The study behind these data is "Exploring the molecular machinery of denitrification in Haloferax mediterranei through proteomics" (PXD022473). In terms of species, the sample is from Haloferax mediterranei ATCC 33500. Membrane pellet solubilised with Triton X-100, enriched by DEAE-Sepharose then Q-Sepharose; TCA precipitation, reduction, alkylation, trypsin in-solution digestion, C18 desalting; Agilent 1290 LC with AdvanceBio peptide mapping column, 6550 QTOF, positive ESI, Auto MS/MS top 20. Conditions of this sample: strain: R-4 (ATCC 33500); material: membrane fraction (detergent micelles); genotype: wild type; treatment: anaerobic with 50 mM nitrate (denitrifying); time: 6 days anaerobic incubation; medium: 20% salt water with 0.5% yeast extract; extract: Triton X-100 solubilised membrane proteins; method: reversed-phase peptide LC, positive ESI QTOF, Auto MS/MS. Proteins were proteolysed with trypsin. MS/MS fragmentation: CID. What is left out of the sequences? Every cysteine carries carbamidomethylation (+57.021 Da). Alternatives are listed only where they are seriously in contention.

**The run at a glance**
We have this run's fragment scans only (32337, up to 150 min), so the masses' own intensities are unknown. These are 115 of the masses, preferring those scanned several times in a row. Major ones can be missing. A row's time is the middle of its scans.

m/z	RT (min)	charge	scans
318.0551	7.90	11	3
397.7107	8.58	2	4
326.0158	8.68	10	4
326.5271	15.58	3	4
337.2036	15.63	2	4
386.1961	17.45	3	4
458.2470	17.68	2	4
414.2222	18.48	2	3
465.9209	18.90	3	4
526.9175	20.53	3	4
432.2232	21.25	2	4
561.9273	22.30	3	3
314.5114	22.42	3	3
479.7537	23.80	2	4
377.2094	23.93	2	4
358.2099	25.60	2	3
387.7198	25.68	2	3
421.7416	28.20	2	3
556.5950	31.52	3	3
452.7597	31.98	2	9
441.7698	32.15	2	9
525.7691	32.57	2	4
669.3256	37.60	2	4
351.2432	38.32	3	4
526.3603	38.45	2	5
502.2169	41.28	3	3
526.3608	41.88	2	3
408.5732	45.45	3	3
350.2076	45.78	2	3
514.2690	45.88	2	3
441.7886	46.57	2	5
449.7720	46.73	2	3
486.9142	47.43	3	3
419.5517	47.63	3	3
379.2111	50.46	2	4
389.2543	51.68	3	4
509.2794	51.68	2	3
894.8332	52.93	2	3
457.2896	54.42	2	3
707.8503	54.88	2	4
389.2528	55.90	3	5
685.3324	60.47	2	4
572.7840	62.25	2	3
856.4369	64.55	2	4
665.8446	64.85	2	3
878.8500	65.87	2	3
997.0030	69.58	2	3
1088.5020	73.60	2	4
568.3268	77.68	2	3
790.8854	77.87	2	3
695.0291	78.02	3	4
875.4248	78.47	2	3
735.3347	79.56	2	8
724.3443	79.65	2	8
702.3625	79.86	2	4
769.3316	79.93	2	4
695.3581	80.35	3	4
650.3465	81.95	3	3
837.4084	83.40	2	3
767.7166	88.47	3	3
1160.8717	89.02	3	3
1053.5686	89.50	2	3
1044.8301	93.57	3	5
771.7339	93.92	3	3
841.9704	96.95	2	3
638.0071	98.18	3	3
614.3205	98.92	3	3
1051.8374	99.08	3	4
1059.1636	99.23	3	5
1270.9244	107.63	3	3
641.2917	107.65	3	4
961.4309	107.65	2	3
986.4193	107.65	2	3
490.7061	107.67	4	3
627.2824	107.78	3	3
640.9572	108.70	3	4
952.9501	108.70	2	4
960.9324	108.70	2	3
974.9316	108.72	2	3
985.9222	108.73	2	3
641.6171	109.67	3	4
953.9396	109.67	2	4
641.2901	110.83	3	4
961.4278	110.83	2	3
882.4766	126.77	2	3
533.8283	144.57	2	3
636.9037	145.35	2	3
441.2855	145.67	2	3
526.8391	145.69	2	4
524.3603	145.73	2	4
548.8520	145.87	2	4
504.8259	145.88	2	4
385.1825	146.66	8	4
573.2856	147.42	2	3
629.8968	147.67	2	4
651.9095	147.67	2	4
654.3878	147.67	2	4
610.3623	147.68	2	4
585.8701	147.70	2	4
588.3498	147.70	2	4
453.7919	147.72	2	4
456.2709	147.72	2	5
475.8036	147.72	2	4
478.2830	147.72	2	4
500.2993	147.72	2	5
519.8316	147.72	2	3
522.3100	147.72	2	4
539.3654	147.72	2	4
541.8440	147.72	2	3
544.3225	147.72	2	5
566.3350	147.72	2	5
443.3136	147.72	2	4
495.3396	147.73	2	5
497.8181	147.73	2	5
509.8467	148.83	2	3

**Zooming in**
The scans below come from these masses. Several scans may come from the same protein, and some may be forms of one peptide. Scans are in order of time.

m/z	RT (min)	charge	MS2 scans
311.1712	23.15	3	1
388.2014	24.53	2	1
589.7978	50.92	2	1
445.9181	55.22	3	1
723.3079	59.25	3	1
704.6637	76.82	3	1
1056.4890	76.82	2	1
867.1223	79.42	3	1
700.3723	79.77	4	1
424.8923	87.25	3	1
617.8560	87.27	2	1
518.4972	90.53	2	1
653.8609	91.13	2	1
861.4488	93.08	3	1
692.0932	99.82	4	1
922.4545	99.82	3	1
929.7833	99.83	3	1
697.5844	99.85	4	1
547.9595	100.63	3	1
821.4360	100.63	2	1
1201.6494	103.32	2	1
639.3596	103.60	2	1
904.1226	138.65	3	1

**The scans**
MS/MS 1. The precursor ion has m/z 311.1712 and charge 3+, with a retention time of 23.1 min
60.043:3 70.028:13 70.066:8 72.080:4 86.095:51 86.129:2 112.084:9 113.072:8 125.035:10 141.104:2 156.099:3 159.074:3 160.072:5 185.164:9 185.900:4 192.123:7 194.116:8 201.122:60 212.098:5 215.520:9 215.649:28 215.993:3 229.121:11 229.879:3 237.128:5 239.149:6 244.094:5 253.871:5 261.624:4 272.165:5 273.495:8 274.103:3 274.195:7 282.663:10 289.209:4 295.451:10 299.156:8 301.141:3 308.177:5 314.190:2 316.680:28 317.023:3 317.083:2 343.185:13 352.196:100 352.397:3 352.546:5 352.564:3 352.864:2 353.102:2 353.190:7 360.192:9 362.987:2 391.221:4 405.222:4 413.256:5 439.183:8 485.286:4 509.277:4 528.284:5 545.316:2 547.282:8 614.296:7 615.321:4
Peak annotations:
- y3²⁺, 215.649
- y4, 545.316
- y5²⁺, 316.680
- y6²⁺, 352.196
- b2, 229.121
- y2-NH3, 314.190
- y3-NH3, 413.256
- y4-NH3, 528.284
- y5-NH3, 615.321
- y6-H2O²⁺, 343.185
- a2, 201.122
- a3, 272.165
- internal ASD, 274.103
- V immonium, 72.080
- L/I immonium, 86.095
Putative peptide: DLASDVRR (near certain, 98%)

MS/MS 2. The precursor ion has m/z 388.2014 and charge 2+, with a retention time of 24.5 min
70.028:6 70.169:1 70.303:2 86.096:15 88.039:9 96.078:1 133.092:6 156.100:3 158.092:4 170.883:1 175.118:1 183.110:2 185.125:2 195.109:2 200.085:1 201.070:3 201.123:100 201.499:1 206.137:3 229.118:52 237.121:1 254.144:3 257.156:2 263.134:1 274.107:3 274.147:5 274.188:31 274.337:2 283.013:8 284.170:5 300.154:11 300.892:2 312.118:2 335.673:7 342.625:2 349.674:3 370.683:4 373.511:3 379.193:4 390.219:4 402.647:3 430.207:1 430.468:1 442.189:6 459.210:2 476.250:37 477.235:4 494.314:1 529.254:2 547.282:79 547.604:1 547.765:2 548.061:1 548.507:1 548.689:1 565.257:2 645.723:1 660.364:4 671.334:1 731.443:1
Peak annotations:
- y1, 175.118
- y2, 274.188
- y4, 476.250
- y5, 547.282
- y5²⁺, 274.147
- y6, 660.364
- b2, 229.118
- b3, 300.154
- y1-NH3, 158.092
- y2-NH3, 257.156
- a1, 88.039
- a2, 201.123
- prec-H2O²⁺, 379.193
- L/I immonium, 86.096
Putative peptide: DLASDVR (toss-up, 60%)

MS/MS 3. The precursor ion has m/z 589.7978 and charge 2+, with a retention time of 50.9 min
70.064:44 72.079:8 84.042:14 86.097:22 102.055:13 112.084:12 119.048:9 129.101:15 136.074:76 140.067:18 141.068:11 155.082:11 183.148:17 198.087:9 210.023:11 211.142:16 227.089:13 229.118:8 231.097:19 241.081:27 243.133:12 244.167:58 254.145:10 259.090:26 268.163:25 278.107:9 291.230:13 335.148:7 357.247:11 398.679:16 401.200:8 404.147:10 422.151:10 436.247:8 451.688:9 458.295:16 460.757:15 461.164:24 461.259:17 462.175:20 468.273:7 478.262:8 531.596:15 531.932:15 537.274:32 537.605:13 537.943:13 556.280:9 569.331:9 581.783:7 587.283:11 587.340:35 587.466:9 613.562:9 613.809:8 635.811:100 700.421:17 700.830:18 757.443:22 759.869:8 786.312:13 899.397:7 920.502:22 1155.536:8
Peak annotations:
- y2, 244.167
- y3, 357.247
- y4, 458.295
- y5, 587.340
- y6, 700.421
- y7, 757.443
- y8, 920.502
- y8²⁺, 460.757
- b2, 259.090
- b3, 422.151
- y1-H2O, 129.101
- y5-H2O, 569.331
- b2-H2O, 241.081
- b3-H2O, 404.147
- b4-H2O, 461.164
- a1, 102.055
- a2, 231.097
- internal LP-CO, 183.148
- internal LP, 211.142
- internal IE, 243.133
- internal GIET, 401.200
- P immonium, 70.064
- L/I immonium, 86.097
- Y immonium, 136.074
- y8²⁺ 13C, 461.259
Putative peptide: EEYGIETLPK (very likely, 90%)

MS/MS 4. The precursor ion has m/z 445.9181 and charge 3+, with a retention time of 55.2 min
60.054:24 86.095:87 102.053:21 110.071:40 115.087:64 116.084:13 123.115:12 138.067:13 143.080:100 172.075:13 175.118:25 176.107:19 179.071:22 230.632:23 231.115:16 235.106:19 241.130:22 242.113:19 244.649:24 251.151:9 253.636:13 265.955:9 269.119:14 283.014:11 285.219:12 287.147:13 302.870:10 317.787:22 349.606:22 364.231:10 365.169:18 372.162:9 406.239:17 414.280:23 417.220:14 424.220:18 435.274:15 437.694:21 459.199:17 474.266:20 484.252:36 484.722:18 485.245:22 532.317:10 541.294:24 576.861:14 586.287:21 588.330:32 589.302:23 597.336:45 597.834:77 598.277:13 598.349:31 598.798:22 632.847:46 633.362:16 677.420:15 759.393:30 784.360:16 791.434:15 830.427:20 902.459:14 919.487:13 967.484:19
Peak annotations:
- y1, 175.118
- y4, 474.266
- y5, 589.302
- y7, 759.393
- y8, 830.427
- y9, 967.484
- y9²⁺, 484.252
- y11²⁺, 597.336
- y12²⁺, 632.847
- b2, 143.080
- b10, 919.487
- y11-H2O²⁺, 588.330
- b5-H2O²⁺, 244.649
- a2, 115.087
- internal LIH, 364.231
- L/I immonium, 86.095
- E immonium, 102.053
- H immonium, 110.071
Putative peptide: AALIHAGLDGIER (near certain, 99%)

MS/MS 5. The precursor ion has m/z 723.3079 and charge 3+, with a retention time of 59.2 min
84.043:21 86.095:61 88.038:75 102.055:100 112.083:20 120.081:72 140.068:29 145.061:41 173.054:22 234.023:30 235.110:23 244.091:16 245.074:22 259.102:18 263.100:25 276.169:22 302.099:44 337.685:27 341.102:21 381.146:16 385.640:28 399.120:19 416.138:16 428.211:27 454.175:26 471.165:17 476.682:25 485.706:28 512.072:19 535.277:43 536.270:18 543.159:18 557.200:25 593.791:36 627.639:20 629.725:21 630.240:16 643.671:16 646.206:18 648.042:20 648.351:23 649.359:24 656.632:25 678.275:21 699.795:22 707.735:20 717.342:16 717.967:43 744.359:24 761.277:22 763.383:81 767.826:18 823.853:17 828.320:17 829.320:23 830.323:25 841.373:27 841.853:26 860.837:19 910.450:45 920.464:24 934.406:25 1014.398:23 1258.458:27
Peak annotations:
- y5, 535.277
- y6, 648.351
- y7, 763.383
- y8, 910.450
- y14²⁺, 767.826
- y15²⁺, 841.373
- b2, 173.054
- b3, 302.099
- b4, 416.138
- b10, 1014.398
- b12, 1258.458
- b12²⁺, 629.725
- b16²⁺, 860.837
- b4-NH3, 399.120
- a1, 88.038
- a2, 145.061
- internal DGA, 244.091
- E-H2O immonium, 84.043
- L/I immonium, 86.095
- E immonium, 102.055
- F immonium, 120.081
Putative peptide: DGENAFHDGADEFDLSETAK (near certain, 99%)

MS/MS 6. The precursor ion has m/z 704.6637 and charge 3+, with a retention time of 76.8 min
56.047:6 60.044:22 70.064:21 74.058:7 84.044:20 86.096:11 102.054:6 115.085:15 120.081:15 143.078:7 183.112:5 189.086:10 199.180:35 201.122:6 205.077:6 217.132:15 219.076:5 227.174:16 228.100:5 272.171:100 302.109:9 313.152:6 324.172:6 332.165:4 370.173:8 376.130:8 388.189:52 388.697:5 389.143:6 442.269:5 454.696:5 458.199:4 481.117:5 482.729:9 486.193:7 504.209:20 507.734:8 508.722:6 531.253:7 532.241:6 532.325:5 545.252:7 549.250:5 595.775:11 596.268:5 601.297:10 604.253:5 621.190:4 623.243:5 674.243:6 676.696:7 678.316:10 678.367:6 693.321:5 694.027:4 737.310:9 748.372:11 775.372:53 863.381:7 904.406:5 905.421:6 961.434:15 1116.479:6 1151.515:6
Peak annotations:
- y2, 272.171
- y5, 531.253
- y6, 678.316
- y7, 775.372
- y7²⁺, 388.189
- y8, 904.406
- y9, 961.434
- y16²⁺, 863.381
- b2, 227.174
- b5, 601.297
- b6, 748.372
- y3-NH3, 370.173
- a2, 199.180
- internal TS, 189.086
- internal PFSGD, 504.209
- S immonium, 60.044
- P immonium, 70.064
- E-H2O immonium, 84.044
- L/I immonium, 86.096
- E immonium, 102.054
- F immonium, 120.081
Putative peptide: LICDVFNTSTGEPFSGDPR (near certain, 99%)

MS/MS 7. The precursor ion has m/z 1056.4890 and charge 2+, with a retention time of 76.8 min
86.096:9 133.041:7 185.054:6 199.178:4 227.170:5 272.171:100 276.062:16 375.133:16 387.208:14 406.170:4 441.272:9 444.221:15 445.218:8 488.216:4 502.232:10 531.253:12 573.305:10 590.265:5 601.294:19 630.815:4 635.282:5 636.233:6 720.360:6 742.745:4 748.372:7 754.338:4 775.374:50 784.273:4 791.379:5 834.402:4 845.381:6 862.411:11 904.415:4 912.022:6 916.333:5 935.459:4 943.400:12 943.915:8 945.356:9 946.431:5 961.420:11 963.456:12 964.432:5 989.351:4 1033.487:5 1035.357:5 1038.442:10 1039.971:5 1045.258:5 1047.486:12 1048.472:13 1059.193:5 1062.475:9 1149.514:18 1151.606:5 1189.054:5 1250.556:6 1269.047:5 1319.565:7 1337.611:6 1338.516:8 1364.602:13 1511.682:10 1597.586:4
The same neutral mass as scan 6, in a different charge state and at about the same time. Recurring here: scan 6's b5, b6, y2, y5, y7, y8 and y9.
Peak annotations:
- y2, 272.171
- y4, 444.221
- y5, 531.253
- y7, 775.374
- y8, 904.415
- y9, 961.420
- y10, 1062.475
- y11, 1149.514
- y12, 1250.556
- y13, 1364.602
- y14, 1511.682
- y17²⁺, 943.400
- b3, 387.208
- b4, 502.232
- b5, 601.294
- b6, 748.372
- b7, 862.411
- b8, 963.456
- b12, 1337.611
- b7-NH3, 845.381
- b8-NH3, 946.431
- a2, 199.178
- a5, 573.305
- a8, 935.459
- prec-H2O²⁺, 1047.486
- internal CD, 276.062
- internal CDV, 375.133
- internal ICDV, 488.216
- L/I immonium, 86.096
- C(cam) immonium, 133.041
Putative peptide: LICDVFNTSTGEPFSGDPR (near certain, 99%)

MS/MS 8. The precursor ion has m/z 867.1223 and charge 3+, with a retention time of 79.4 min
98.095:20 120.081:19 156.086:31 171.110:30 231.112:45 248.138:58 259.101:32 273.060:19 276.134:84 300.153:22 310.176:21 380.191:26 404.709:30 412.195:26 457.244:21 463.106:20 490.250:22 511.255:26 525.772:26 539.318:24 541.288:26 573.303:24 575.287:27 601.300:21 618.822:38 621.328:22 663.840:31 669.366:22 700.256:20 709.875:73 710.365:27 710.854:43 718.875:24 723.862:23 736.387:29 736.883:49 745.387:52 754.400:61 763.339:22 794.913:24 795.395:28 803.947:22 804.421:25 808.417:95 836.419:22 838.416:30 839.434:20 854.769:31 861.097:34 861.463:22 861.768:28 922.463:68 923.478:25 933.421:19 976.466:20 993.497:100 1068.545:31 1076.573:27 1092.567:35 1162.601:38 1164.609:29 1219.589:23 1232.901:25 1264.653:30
Peak annotations:
- y2, 310.176
- y4, 511.255
- y7, 808.417
- y7²⁺, 404.709
- y8, 922.463
- y9, 993.497
- y10, 1092.567
- y12, 1264.653
- y21²⁺, 1076.573
- b2, 276.134
- b10, 1068.545
- b12²⁺, 618.822
- b14²⁺, 718.875
- b15²⁺, 754.400
- y9-NH3, 976.466
- y11-H2O²⁺, 573.303
- b6-NH3, 601.300
- b9-H2O²⁺, 490.250
- b10-H2O²⁺, 525.772
- b14-H2O²⁺, 709.875
- b14-NH3²⁺, 710.365
- b15-H2O²⁺, 745.387
- a2, 248.138
- internal LEH, 380.191
- internal PAVTAV, 539.318
- F immonium, 120.081
Putative peptide: QFTAGILEHAPAVTAVANPTVNSYK (near certain, 98%)

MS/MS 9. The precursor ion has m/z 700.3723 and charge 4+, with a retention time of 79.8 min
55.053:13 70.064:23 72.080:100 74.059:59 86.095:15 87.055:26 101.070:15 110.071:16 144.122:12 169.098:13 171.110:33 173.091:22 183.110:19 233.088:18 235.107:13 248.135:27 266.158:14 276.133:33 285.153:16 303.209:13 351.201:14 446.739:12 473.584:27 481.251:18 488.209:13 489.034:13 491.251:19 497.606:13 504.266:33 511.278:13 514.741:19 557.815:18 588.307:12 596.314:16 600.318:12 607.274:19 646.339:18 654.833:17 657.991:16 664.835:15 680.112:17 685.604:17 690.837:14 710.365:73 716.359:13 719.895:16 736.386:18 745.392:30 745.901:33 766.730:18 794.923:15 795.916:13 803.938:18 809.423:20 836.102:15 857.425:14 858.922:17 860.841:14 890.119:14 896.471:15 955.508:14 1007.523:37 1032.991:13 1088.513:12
Peak annotations:
- y4, 596.314
- y6, 809.423
- y8, 1007.523
- y8²⁺, 504.266
- y11²⁺, 646.339
- b2, 276.133
- b16²⁺, 803.938
- b18²⁺, 896.471
- y7-H2O²⁺, 446.739
- b5-NH3, 488.209
- b6-H2O, 600.318
- b15-H2O²⁺, 745.392
- b16-H2O²⁺, 794.923
- a1, 101.070
- internal AP, 169.098
- internal TA, 173.091
- internal VAN, 285.153
- P immonium, 70.064
- V immonium, 72.080
- T immonium, 74.059
- L/I immonium, 86.095
- N immonium, 87.055
- H immonium, 110.071
Putative peptide: QFTAGILEHAPAVTAVANPTVNSYK[+43.0058]R (toss-up, 40%)

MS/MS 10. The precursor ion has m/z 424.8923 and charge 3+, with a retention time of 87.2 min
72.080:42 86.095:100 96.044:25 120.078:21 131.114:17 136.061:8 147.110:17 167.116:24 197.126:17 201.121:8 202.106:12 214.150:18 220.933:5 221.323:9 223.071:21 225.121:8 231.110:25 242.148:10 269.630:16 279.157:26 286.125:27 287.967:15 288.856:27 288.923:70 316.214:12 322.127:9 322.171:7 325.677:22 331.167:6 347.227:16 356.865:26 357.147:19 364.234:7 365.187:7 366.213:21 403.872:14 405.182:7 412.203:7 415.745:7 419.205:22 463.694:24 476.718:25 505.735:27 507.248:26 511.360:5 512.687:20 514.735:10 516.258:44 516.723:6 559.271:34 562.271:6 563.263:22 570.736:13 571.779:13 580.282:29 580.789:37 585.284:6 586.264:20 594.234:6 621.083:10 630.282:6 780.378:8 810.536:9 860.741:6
Peak annotations: nothing assigned
Putative peptide: no reliable match

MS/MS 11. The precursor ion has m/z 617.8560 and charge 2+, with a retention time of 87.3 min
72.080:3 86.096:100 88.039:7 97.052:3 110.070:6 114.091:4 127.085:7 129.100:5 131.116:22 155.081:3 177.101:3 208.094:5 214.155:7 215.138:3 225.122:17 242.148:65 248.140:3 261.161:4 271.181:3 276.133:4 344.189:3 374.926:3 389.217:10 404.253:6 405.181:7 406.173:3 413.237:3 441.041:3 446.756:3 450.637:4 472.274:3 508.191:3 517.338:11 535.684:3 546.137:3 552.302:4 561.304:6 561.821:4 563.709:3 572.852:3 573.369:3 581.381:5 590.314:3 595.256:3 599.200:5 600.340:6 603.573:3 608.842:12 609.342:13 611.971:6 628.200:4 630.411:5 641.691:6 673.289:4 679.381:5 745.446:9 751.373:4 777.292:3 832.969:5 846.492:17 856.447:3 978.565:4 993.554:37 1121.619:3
Peak annotations:
- y4, 404.253
- y5, 517.338
- y6, 630.411
- y7, 745.446
- y8, 846.492
- y9, 993.554
- y10, 1121.619
- y10²⁺, 561.304
- b2, 242.148
- b3, 389.217
- y1-H2O, 129.100
- y10-H2O²⁺, 552.302
- b2-NH3, 225.122
- a2, 214.155
- prec-H2O²⁺, 608.842
- prec-NH3²⁺, 609.342
- internal QF-CO, 248.140
- internal QF, 276.133
- V immonium, 72.080
- L/I immonium, 86.096
- D immonium, 88.039
Putative peptide: LQFTDILGTVK (near certain, 99%)

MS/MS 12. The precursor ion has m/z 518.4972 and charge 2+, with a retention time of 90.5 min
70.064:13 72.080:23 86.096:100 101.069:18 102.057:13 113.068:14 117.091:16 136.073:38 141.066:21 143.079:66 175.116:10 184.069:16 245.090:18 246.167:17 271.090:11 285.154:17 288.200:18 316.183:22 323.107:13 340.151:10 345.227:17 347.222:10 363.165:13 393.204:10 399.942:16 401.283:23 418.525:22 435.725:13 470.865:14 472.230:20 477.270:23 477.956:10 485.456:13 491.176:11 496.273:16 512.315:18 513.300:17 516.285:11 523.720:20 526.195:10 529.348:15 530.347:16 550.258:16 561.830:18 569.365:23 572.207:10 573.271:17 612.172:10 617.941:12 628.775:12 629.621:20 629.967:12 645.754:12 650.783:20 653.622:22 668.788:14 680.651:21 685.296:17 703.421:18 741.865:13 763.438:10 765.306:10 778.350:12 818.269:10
Peak annotations: nothing assigned
Putative peptide: unassigned

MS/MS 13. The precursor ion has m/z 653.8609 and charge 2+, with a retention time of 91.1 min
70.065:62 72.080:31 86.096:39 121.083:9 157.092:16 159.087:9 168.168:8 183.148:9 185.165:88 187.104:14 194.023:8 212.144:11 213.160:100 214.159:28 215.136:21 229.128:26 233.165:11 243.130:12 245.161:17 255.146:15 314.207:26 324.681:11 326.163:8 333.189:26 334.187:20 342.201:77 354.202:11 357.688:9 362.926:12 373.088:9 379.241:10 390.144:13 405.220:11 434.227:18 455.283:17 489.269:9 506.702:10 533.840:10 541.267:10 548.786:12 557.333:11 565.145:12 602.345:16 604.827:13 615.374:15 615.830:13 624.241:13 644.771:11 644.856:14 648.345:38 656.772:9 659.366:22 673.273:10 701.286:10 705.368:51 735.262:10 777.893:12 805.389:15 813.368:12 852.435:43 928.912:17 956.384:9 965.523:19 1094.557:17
Peak annotations:
- y3, 333.189
- y6, 648.345
- y6²⁺, 324.681
- y7, 705.368
- y8, 852.435
- y9, 965.523
- y10, 1094.557
- b2, 213.160
- b3, 342.201
- b4, 455.283
- b5, 602.345
- b6, 659.366
- a2, 185.165
- a3, 314.207
- prec-H2O²⁺, 644.856
- P immonium, 70.065
- V immonium, 72.080
- L/I immonium, 86.096
Putative peptide: VLELFGPFAGTR (near certain, 99%)

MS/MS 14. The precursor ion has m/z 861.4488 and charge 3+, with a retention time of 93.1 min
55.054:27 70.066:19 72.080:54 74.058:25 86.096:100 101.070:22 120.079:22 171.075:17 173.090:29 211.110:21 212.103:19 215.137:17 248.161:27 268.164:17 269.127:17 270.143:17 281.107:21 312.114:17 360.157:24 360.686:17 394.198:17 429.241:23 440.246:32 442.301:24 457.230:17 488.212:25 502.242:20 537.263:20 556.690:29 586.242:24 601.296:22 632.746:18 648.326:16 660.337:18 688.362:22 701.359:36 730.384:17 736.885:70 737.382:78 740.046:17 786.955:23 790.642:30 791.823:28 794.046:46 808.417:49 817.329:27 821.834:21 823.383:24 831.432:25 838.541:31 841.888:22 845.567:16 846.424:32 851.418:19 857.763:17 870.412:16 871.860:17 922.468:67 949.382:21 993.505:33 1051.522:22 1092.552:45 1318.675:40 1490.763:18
Relative to scan 8, this peptide measures about 17.02 Da lighter. The peaks in common include that scan's y7, y8, y9 and y10. Moved by the same mass: scan 8's b10 to 1051.522.
Peak annotations:
- y7, 808.417
- y8, 922.468
- y9, 993.505
- y10, 1092.552
- b3, 360.157
- b5, 488.212
- b6, 601.296
- b10, 1051.522
- b13, 1318.675
- b15, 1490.763
- b14-H2O²⁺, 701.359
- b15-H2O²⁺, 736.885
- b15-NH3²⁺, 737.382
- internal TA, 173.090
- internal NP, 212.103
- internal PAV, 268.164
- internal PAVTA, 440.246
- P immonium, 70.066
- V immonium, 72.080
- L/I immonium, 86.096
- Q immonium, 101.070
- F immonium, 120.079
Putative peptide: [-17.0265]-QFTAGILEHAPAVTAVANPTVNSYK (very likely, 90%)

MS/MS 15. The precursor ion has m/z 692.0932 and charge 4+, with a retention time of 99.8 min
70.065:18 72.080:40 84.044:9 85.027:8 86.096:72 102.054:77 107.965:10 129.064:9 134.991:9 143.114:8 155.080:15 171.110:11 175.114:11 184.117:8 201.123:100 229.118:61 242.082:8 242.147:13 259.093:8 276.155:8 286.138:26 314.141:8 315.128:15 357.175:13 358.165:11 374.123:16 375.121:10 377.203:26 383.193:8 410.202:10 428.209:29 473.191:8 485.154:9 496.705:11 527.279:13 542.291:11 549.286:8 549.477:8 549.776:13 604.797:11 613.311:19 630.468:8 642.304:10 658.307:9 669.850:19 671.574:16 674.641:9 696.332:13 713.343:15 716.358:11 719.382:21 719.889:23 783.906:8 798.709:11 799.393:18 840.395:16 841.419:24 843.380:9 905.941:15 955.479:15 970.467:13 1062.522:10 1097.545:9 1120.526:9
Peak annotations:
- y2, 276.155
- y3, 377.203
- y7, 799.393
- y10, 1097.545
- y10²⁺, 549.286
- y11²⁺, 613.311
- y12²⁺, 669.850
- y13²⁺, 719.382
- y14²⁺, 783.906
- y15²⁺, 841.419
- y16²⁺, 905.941
- y17²⁺, 970.467
- y19²⁺, 1062.522
- b2, 229.118
- b3, 286.138
- b4, 357.175
- b5, 428.209
- b6, 527.279
- b7, 642.304
- b8, 713.343
- b10, 955.479
- y11-NH3²⁺, 604.797
- b5-H2O, 410.202
- a2, 201.123
- internal GA, 129.064
- internal IQ, 242.147
- internal EE, 259.093
- V immonium, 72.080
- E-H2O immonium, 84.044
- L/I immonium, 86.096
- E immonium, 102.054
- y13²⁺ 13C, 719.889
Putative peptide: DLGAAVDALEEDEVIQNALGEHVTEK (near certain, 99%)

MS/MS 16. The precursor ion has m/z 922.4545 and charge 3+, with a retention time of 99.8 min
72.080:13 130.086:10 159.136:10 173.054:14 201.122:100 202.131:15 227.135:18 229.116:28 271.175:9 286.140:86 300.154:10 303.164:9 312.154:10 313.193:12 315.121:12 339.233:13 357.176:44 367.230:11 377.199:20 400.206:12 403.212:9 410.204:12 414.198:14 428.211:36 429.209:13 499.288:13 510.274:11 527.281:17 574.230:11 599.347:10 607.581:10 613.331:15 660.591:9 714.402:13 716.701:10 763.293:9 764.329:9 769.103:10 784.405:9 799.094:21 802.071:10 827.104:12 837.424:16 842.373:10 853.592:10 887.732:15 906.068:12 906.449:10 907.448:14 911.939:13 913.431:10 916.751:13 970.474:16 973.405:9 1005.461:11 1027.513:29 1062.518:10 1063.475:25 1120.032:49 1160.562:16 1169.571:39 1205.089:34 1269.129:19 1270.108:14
Same neutral mass as scan 15, in a different charge state and at about the same time. Recurring here: that scan's b2, b3, b4, b5, b6, y3, y17²⁺ and y19²⁺.
Peak annotations:
- y3, 377.199
- y5, 613.331
- y7²⁺, 400.206
- y17²⁺, 970.474
- y19²⁺, 1062.518
- y20²⁺, 1120.032
- y21²⁺, 1169.571
- y22²⁺, 1205.089
- y24²⁺, 1269.129
- b2, 229.116
- b3, 286.140
- b4, 357.176
- b5, 428.211
- b6, 527.281
- y1-NH3, 130.086
- y21-H2O²⁺, 1160.562
- b5-H2O, 410.204
- a2, 201.122
- a6, 499.288
- internal DAL, 300.154
- V immonium, 72.080
Putative peptide: DLGAAVDALEEDEVIQNALGEHVTEK (very likely, 90%)

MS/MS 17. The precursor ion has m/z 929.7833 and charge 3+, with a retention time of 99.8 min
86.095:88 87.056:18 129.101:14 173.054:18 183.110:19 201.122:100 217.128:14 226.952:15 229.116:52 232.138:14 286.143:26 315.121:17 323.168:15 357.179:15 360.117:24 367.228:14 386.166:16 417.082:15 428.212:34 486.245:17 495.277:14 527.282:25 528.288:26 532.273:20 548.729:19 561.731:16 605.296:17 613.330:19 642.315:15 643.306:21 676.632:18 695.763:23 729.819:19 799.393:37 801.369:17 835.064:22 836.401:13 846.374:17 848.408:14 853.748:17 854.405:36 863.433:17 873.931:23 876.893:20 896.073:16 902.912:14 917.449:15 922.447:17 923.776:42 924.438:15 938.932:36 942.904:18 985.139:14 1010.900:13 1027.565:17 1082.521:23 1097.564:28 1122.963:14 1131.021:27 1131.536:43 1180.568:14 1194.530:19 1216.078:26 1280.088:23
Peak annotations:
- y5, 613.330
- y7, 799.393
- y10, 1097.564
- y20²⁺, 1131.021
- y21²⁺, 1180.568
- y22²⁺, 1216.078
- y24²⁺, 1280.088
- y24³⁺, 853.748
- b2, 229.116
- b3, 286.143
- b4, 357.179
- b5, 428.212
- b6, 527.282
- b7, 642.315
- y1-H2O, 129.101
- a2, 201.122
- prec-H2O³⁺, 923.776
- L/I immonium, 86.095
- N immonium, 87.056
Putative peptide: DLGAAVDALEEDEVIQNALGEHVTEK with a sodium ion in place of a proton (+21.982 Da); the site is not settled (toss-up, 40%)

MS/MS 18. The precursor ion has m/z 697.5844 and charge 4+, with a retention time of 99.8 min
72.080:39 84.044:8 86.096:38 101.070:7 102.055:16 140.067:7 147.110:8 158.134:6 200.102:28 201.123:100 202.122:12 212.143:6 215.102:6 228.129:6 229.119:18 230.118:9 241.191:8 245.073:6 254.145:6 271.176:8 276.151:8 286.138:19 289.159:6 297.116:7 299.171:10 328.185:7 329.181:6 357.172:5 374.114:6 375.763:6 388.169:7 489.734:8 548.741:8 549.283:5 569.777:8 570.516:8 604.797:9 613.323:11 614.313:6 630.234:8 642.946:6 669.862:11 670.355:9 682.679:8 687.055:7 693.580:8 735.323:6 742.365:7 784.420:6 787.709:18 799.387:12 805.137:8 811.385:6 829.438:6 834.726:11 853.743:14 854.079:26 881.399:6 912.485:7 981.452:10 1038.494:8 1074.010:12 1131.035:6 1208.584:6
Against scan 15, this peptide measures about 21.96 Da heavier. The peaks in common include scan 15's b2, b3, b4, y2, y7, y10²⁺ and y12²⁺. Shifted by that mass, divided by the ion's charge: that scan's y17²⁺ to 981.452.
Peak annotations:
- y1, 147.110
- y2, 276.151
- y5, 613.323
- y6, 742.365
- y7, 799.387
- y8, 912.485
- y10²⁺, 549.283
- y12²⁺, 669.862
- y17²⁺, 981.452
- y20²⁺, 1131.035
- y23³⁺, 834.726
- y24³⁺, 853.743
- b2, 229.119
- b3, 286.138
- b4, 357.172
- y11-NH3, 1208.584
- y11-NH3²⁺, 604.797
- a2, 201.123
- a4, 329.181
- internal GAA, 200.102
- internal VD, 215.102
- internal ED, 245.073
- internal NAL, 299.171
- internal EDE, 374.114
- V immonium, 72.080
- E-H2O immonium, 84.044
- L/I immonium, 86.096
- Q immonium, 101.070
- E immonium, 102.055
- y24³⁺ 13C, 854.079
Putative peptide: DLGAAVDALEEDEVIQNALGEHVTEK and a sodium ion in place of a proton (+21.982 Da), position not fixed by the fragments (very likely, 90%)

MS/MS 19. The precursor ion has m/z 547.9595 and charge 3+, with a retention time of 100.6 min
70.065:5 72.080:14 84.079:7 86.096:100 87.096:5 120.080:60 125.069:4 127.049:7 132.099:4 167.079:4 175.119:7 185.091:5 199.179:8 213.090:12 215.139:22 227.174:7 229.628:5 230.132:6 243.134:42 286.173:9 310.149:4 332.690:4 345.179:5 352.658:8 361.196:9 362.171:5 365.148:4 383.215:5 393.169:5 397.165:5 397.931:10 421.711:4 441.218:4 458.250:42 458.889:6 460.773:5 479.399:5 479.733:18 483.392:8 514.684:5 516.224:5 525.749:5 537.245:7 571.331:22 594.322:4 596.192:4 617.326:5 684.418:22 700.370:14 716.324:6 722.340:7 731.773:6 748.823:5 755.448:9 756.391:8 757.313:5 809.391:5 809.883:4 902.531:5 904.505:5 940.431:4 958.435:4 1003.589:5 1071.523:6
Peak annotations:
- y1, 175.119
- y2, 361.196
- y3, 458.250
- y3²⁺, 229.628
- y4, 571.331
- y4²⁺, 286.173
- y5, 684.418
- y6, 755.448
- y7, 902.531
- y8, 1003.589
- y10²⁺, 594.322
- y12²⁺, 700.370
- b2, 243.134
- b9, 958.435
- b10, 1071.523
- y3-NH3, 441.218
- y13-NH3²⁺, 756.391
- b7-H2O, 722.340
- b9-H2O, 940.431
- a2, 215.139
- internal PS-H2O, 167.079
- internal PS, 185.091
- internal IL-CO, 199.179
- internal IL, 227.174
- internal PSTFAI, 617.326
- P immonium, 70.065
- L/I immonium, 86.096
- F immonium, 120.080
Putative peptide: LEPDPSTFAILPWR (near certain, 99%)

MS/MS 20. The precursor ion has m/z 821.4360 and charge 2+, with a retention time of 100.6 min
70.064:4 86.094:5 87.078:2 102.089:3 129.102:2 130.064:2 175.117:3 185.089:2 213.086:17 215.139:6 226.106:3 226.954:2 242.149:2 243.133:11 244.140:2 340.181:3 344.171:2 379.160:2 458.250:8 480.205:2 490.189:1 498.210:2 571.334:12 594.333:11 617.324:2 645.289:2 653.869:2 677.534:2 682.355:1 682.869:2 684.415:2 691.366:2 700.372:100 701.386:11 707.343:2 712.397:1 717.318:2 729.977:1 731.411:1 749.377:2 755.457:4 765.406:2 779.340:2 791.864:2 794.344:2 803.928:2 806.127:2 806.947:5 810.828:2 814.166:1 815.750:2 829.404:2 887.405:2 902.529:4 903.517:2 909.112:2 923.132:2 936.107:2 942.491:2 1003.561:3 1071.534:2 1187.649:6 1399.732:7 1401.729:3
The same neutral mass as scan 19, in a different charge state and at about the same time. The peaks in common include scan 19's y1, y3, y4, y5, y6, y7, y10²⁺ and y12²⁺.
Peak annotations:
- y1, 175.117
- y3, 458.250
- y4, 571.334
- y5, 684.415
- y6, 755.457
- y7, 902.529
- y8, 1003.561
- y10, 1187.649
- y10²⁺, 594.333
- y12, 1399.732
- y12²⁺, 700.372
- b2, 243.133
- b3, 340.181
- b8, 887.405
- b10, 1071.534
- y2-NH3, 344.171
- y12-H2O²⁺, 691.366
- a2, 215.139
- internal PD, 213.086
- internal PSTFAI, 617.324
- internal PDPSTF, 645.289
- P immonium, 70.064
- L/I immonium, 86.094
Putative peptide: LEPDPSTFAILPWR (near certain, 99%)

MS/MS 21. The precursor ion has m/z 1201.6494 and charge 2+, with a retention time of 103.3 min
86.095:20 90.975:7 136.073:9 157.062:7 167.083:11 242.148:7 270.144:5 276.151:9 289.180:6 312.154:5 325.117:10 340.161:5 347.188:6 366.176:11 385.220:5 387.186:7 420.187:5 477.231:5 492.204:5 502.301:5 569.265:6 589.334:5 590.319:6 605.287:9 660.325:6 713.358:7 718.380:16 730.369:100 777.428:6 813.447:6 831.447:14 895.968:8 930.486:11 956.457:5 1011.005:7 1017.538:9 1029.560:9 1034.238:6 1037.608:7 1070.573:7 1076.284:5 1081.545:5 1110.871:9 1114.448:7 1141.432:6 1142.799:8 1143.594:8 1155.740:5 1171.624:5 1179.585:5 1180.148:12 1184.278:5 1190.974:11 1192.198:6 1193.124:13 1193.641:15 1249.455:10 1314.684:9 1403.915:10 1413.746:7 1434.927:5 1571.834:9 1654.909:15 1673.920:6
Peak annotations:
- y2, 276.151
- y3, 347.188
- y7, 730.369
- y9, 930.486
- y10, 1029.560
- y11, 1143.594
- y12, 1314.684
- y13, 1413.746
- y15, 1571.834
- b2, 242.148
- b5, 605.287
- b6, 718.380
- b7, 831.447
- y7-NH3, 713.358
- y15-H2O²⁺, 777.428
- b7-H2O, 813.447
- b10-H2O, 1070.573
- b15-H2O, 1654.909
- prec-NH3²⁺, 1193.124
- internal FTDI, 477.231
- internal QFTD, 492.204
- L/I immonium, 86.095
Putative peptide: LQFTDILGTVK[+43.0058]NVSIPASQAEK (very likely, 90%)

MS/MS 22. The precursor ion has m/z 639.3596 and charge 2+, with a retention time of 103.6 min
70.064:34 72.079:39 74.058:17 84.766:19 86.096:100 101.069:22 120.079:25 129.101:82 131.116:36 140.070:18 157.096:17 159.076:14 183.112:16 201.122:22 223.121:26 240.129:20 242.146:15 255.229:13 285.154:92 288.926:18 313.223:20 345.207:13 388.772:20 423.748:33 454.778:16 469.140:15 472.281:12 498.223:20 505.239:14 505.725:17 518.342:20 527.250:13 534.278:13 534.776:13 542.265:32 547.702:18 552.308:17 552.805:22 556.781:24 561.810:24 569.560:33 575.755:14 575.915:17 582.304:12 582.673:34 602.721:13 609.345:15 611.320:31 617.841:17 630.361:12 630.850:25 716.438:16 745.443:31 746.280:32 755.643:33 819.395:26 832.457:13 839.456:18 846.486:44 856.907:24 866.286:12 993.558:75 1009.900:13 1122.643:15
Peak annotations:
- y7, 745.443
- y8, 846.486
- y8²⁺, 423.748
- y9, 993.558
- b1, 157.096
- b2, 285.154
- y10-H2O²⁺, 552.308
- a1, 129.101
- V immonium, 72.079
- T immonium, 74.058
- L/I immonium, 86.096
- F immonium, 120.079
- y10-H2O²⁺ 13C, 552.805
Putative peptide: [+43.0058]-LQFTDILGTVK (toss-up, 40%)

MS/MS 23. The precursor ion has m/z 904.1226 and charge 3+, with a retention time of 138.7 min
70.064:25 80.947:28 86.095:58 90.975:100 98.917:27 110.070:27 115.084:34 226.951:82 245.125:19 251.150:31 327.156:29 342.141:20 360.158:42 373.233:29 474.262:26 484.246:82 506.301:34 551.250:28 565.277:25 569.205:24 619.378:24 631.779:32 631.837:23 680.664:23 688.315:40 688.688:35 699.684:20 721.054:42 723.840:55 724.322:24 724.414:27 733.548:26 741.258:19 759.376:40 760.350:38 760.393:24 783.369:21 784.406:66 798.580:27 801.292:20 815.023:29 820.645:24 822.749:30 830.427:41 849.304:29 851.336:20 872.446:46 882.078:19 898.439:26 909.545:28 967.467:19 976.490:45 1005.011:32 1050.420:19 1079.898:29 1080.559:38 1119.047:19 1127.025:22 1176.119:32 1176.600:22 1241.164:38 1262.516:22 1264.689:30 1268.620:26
Relative to scan 4, this peptide measures about 1374.61 Da heavier. Shared peaks include scan 4's y4, y8 and y9²⁺.
Peak annotations:
- y4, 474.262
- y8, 830.427
- y9²⁺, 484.246
- y10, 1080.559
- y12, 1264.689
- y22²⁺, 1176.119
- y22³⁺, 784.406
- y23³⁺, 822.749
- b2, 245.125
- b3, 360.158
- b11, 1262.516
- b18²⁺, 976.490
- b19²⁺, 1005.011
- b21²⁺, 1119.047
- b24²⁺, 1268.620
- b3-H2O, 342.141
- b7-NH3, 801.292
- b18-H2O²⁺, 967.467
- prec-NH3³⁺, 898.439
- P immonium, 70.064
- L/I immonium, 86.095
- H immonium, 110.070
Putative peptide: FPDPSCNPYLALAALIHAGLDGIER (very likely, 90%)

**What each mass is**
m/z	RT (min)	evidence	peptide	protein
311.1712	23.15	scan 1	DLASDVRR	glnA3
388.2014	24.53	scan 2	DLASDVR (uncertain)	glnA3, if the peptide is right
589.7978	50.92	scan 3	EEYGIETLPK	glnA3
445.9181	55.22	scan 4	AALIHAGLDGIER	glnA3
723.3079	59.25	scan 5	DGENAFHDGADEFDLSETAK	glnA3
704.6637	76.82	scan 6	LICDVFNTSTGEPFSGDPR	glnA3
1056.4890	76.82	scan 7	LICDVFNTSTGEPFSGDPR	glnA3
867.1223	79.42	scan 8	QFTAGILEHAPAVTAVANPTVNSYK	glnA3
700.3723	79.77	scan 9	QFTAGILEHAPAVTAVANPTVNSYK[+43.0058]R (only a guess)	glnA3, if the peptide is right
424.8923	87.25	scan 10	not assigned	-
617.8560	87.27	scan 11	LQFTDILGTVK	glnA3
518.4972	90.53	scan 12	not assigned	-
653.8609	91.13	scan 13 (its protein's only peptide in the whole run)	VLELFGPFAGTR	Uncharacterized protein (I3R1Q9) (rests on one peptide)
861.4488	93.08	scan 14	[-17.0265]-QFTAGILEHAPAVTAVANPTVNSYK	glnA3
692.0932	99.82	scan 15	DLGAAVDALEEDEVIQNALGEHVTEK	glnA3
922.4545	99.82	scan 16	DLGAAVDALEEDEVIQNALGEHVTEK	glnA3
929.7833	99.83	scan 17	DLGAAVDALEEDEVIQNALGEHVTEK, carrying a sodium ion in place of a proton (+21.982 Da) at an undetermined site (only a guess)	glnA3, if the peptide is right
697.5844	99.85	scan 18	DLGAAVDALEEDEVIQNALGEHVTEK + a sodium ion in place of a proton (+21.982 Da) (site open)	glnA3
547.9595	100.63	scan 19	LEPDPSTFAILPWR	glnA3
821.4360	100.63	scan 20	LEPDPSTFAILPWR	glnA3
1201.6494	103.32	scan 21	LQFTDILGTVK[+43.0058]NVSIPASQAEK	glnA3
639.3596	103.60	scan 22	[+43.0058]-LQFTDILGTVK (only a guess)	glnA3, if the peptide is right
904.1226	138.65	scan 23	FPDPSCNPYLALAALIHAGLDGIER	glnA3

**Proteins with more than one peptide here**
- Scans 1, 3, 4, 5, 6, 7, 8, 11, 14, 15, 16, 18, 19, 20, 21 and 23: 11 peptides of Glutamine synthetase 3 (glnA3, I3R176). These scans cover residues 33-54, 80-93, 103-121, 174-181, 264-308, 348-372 and 393-428 of its 456 residues. Scans 2, 9, 17 and 22 may belong here too.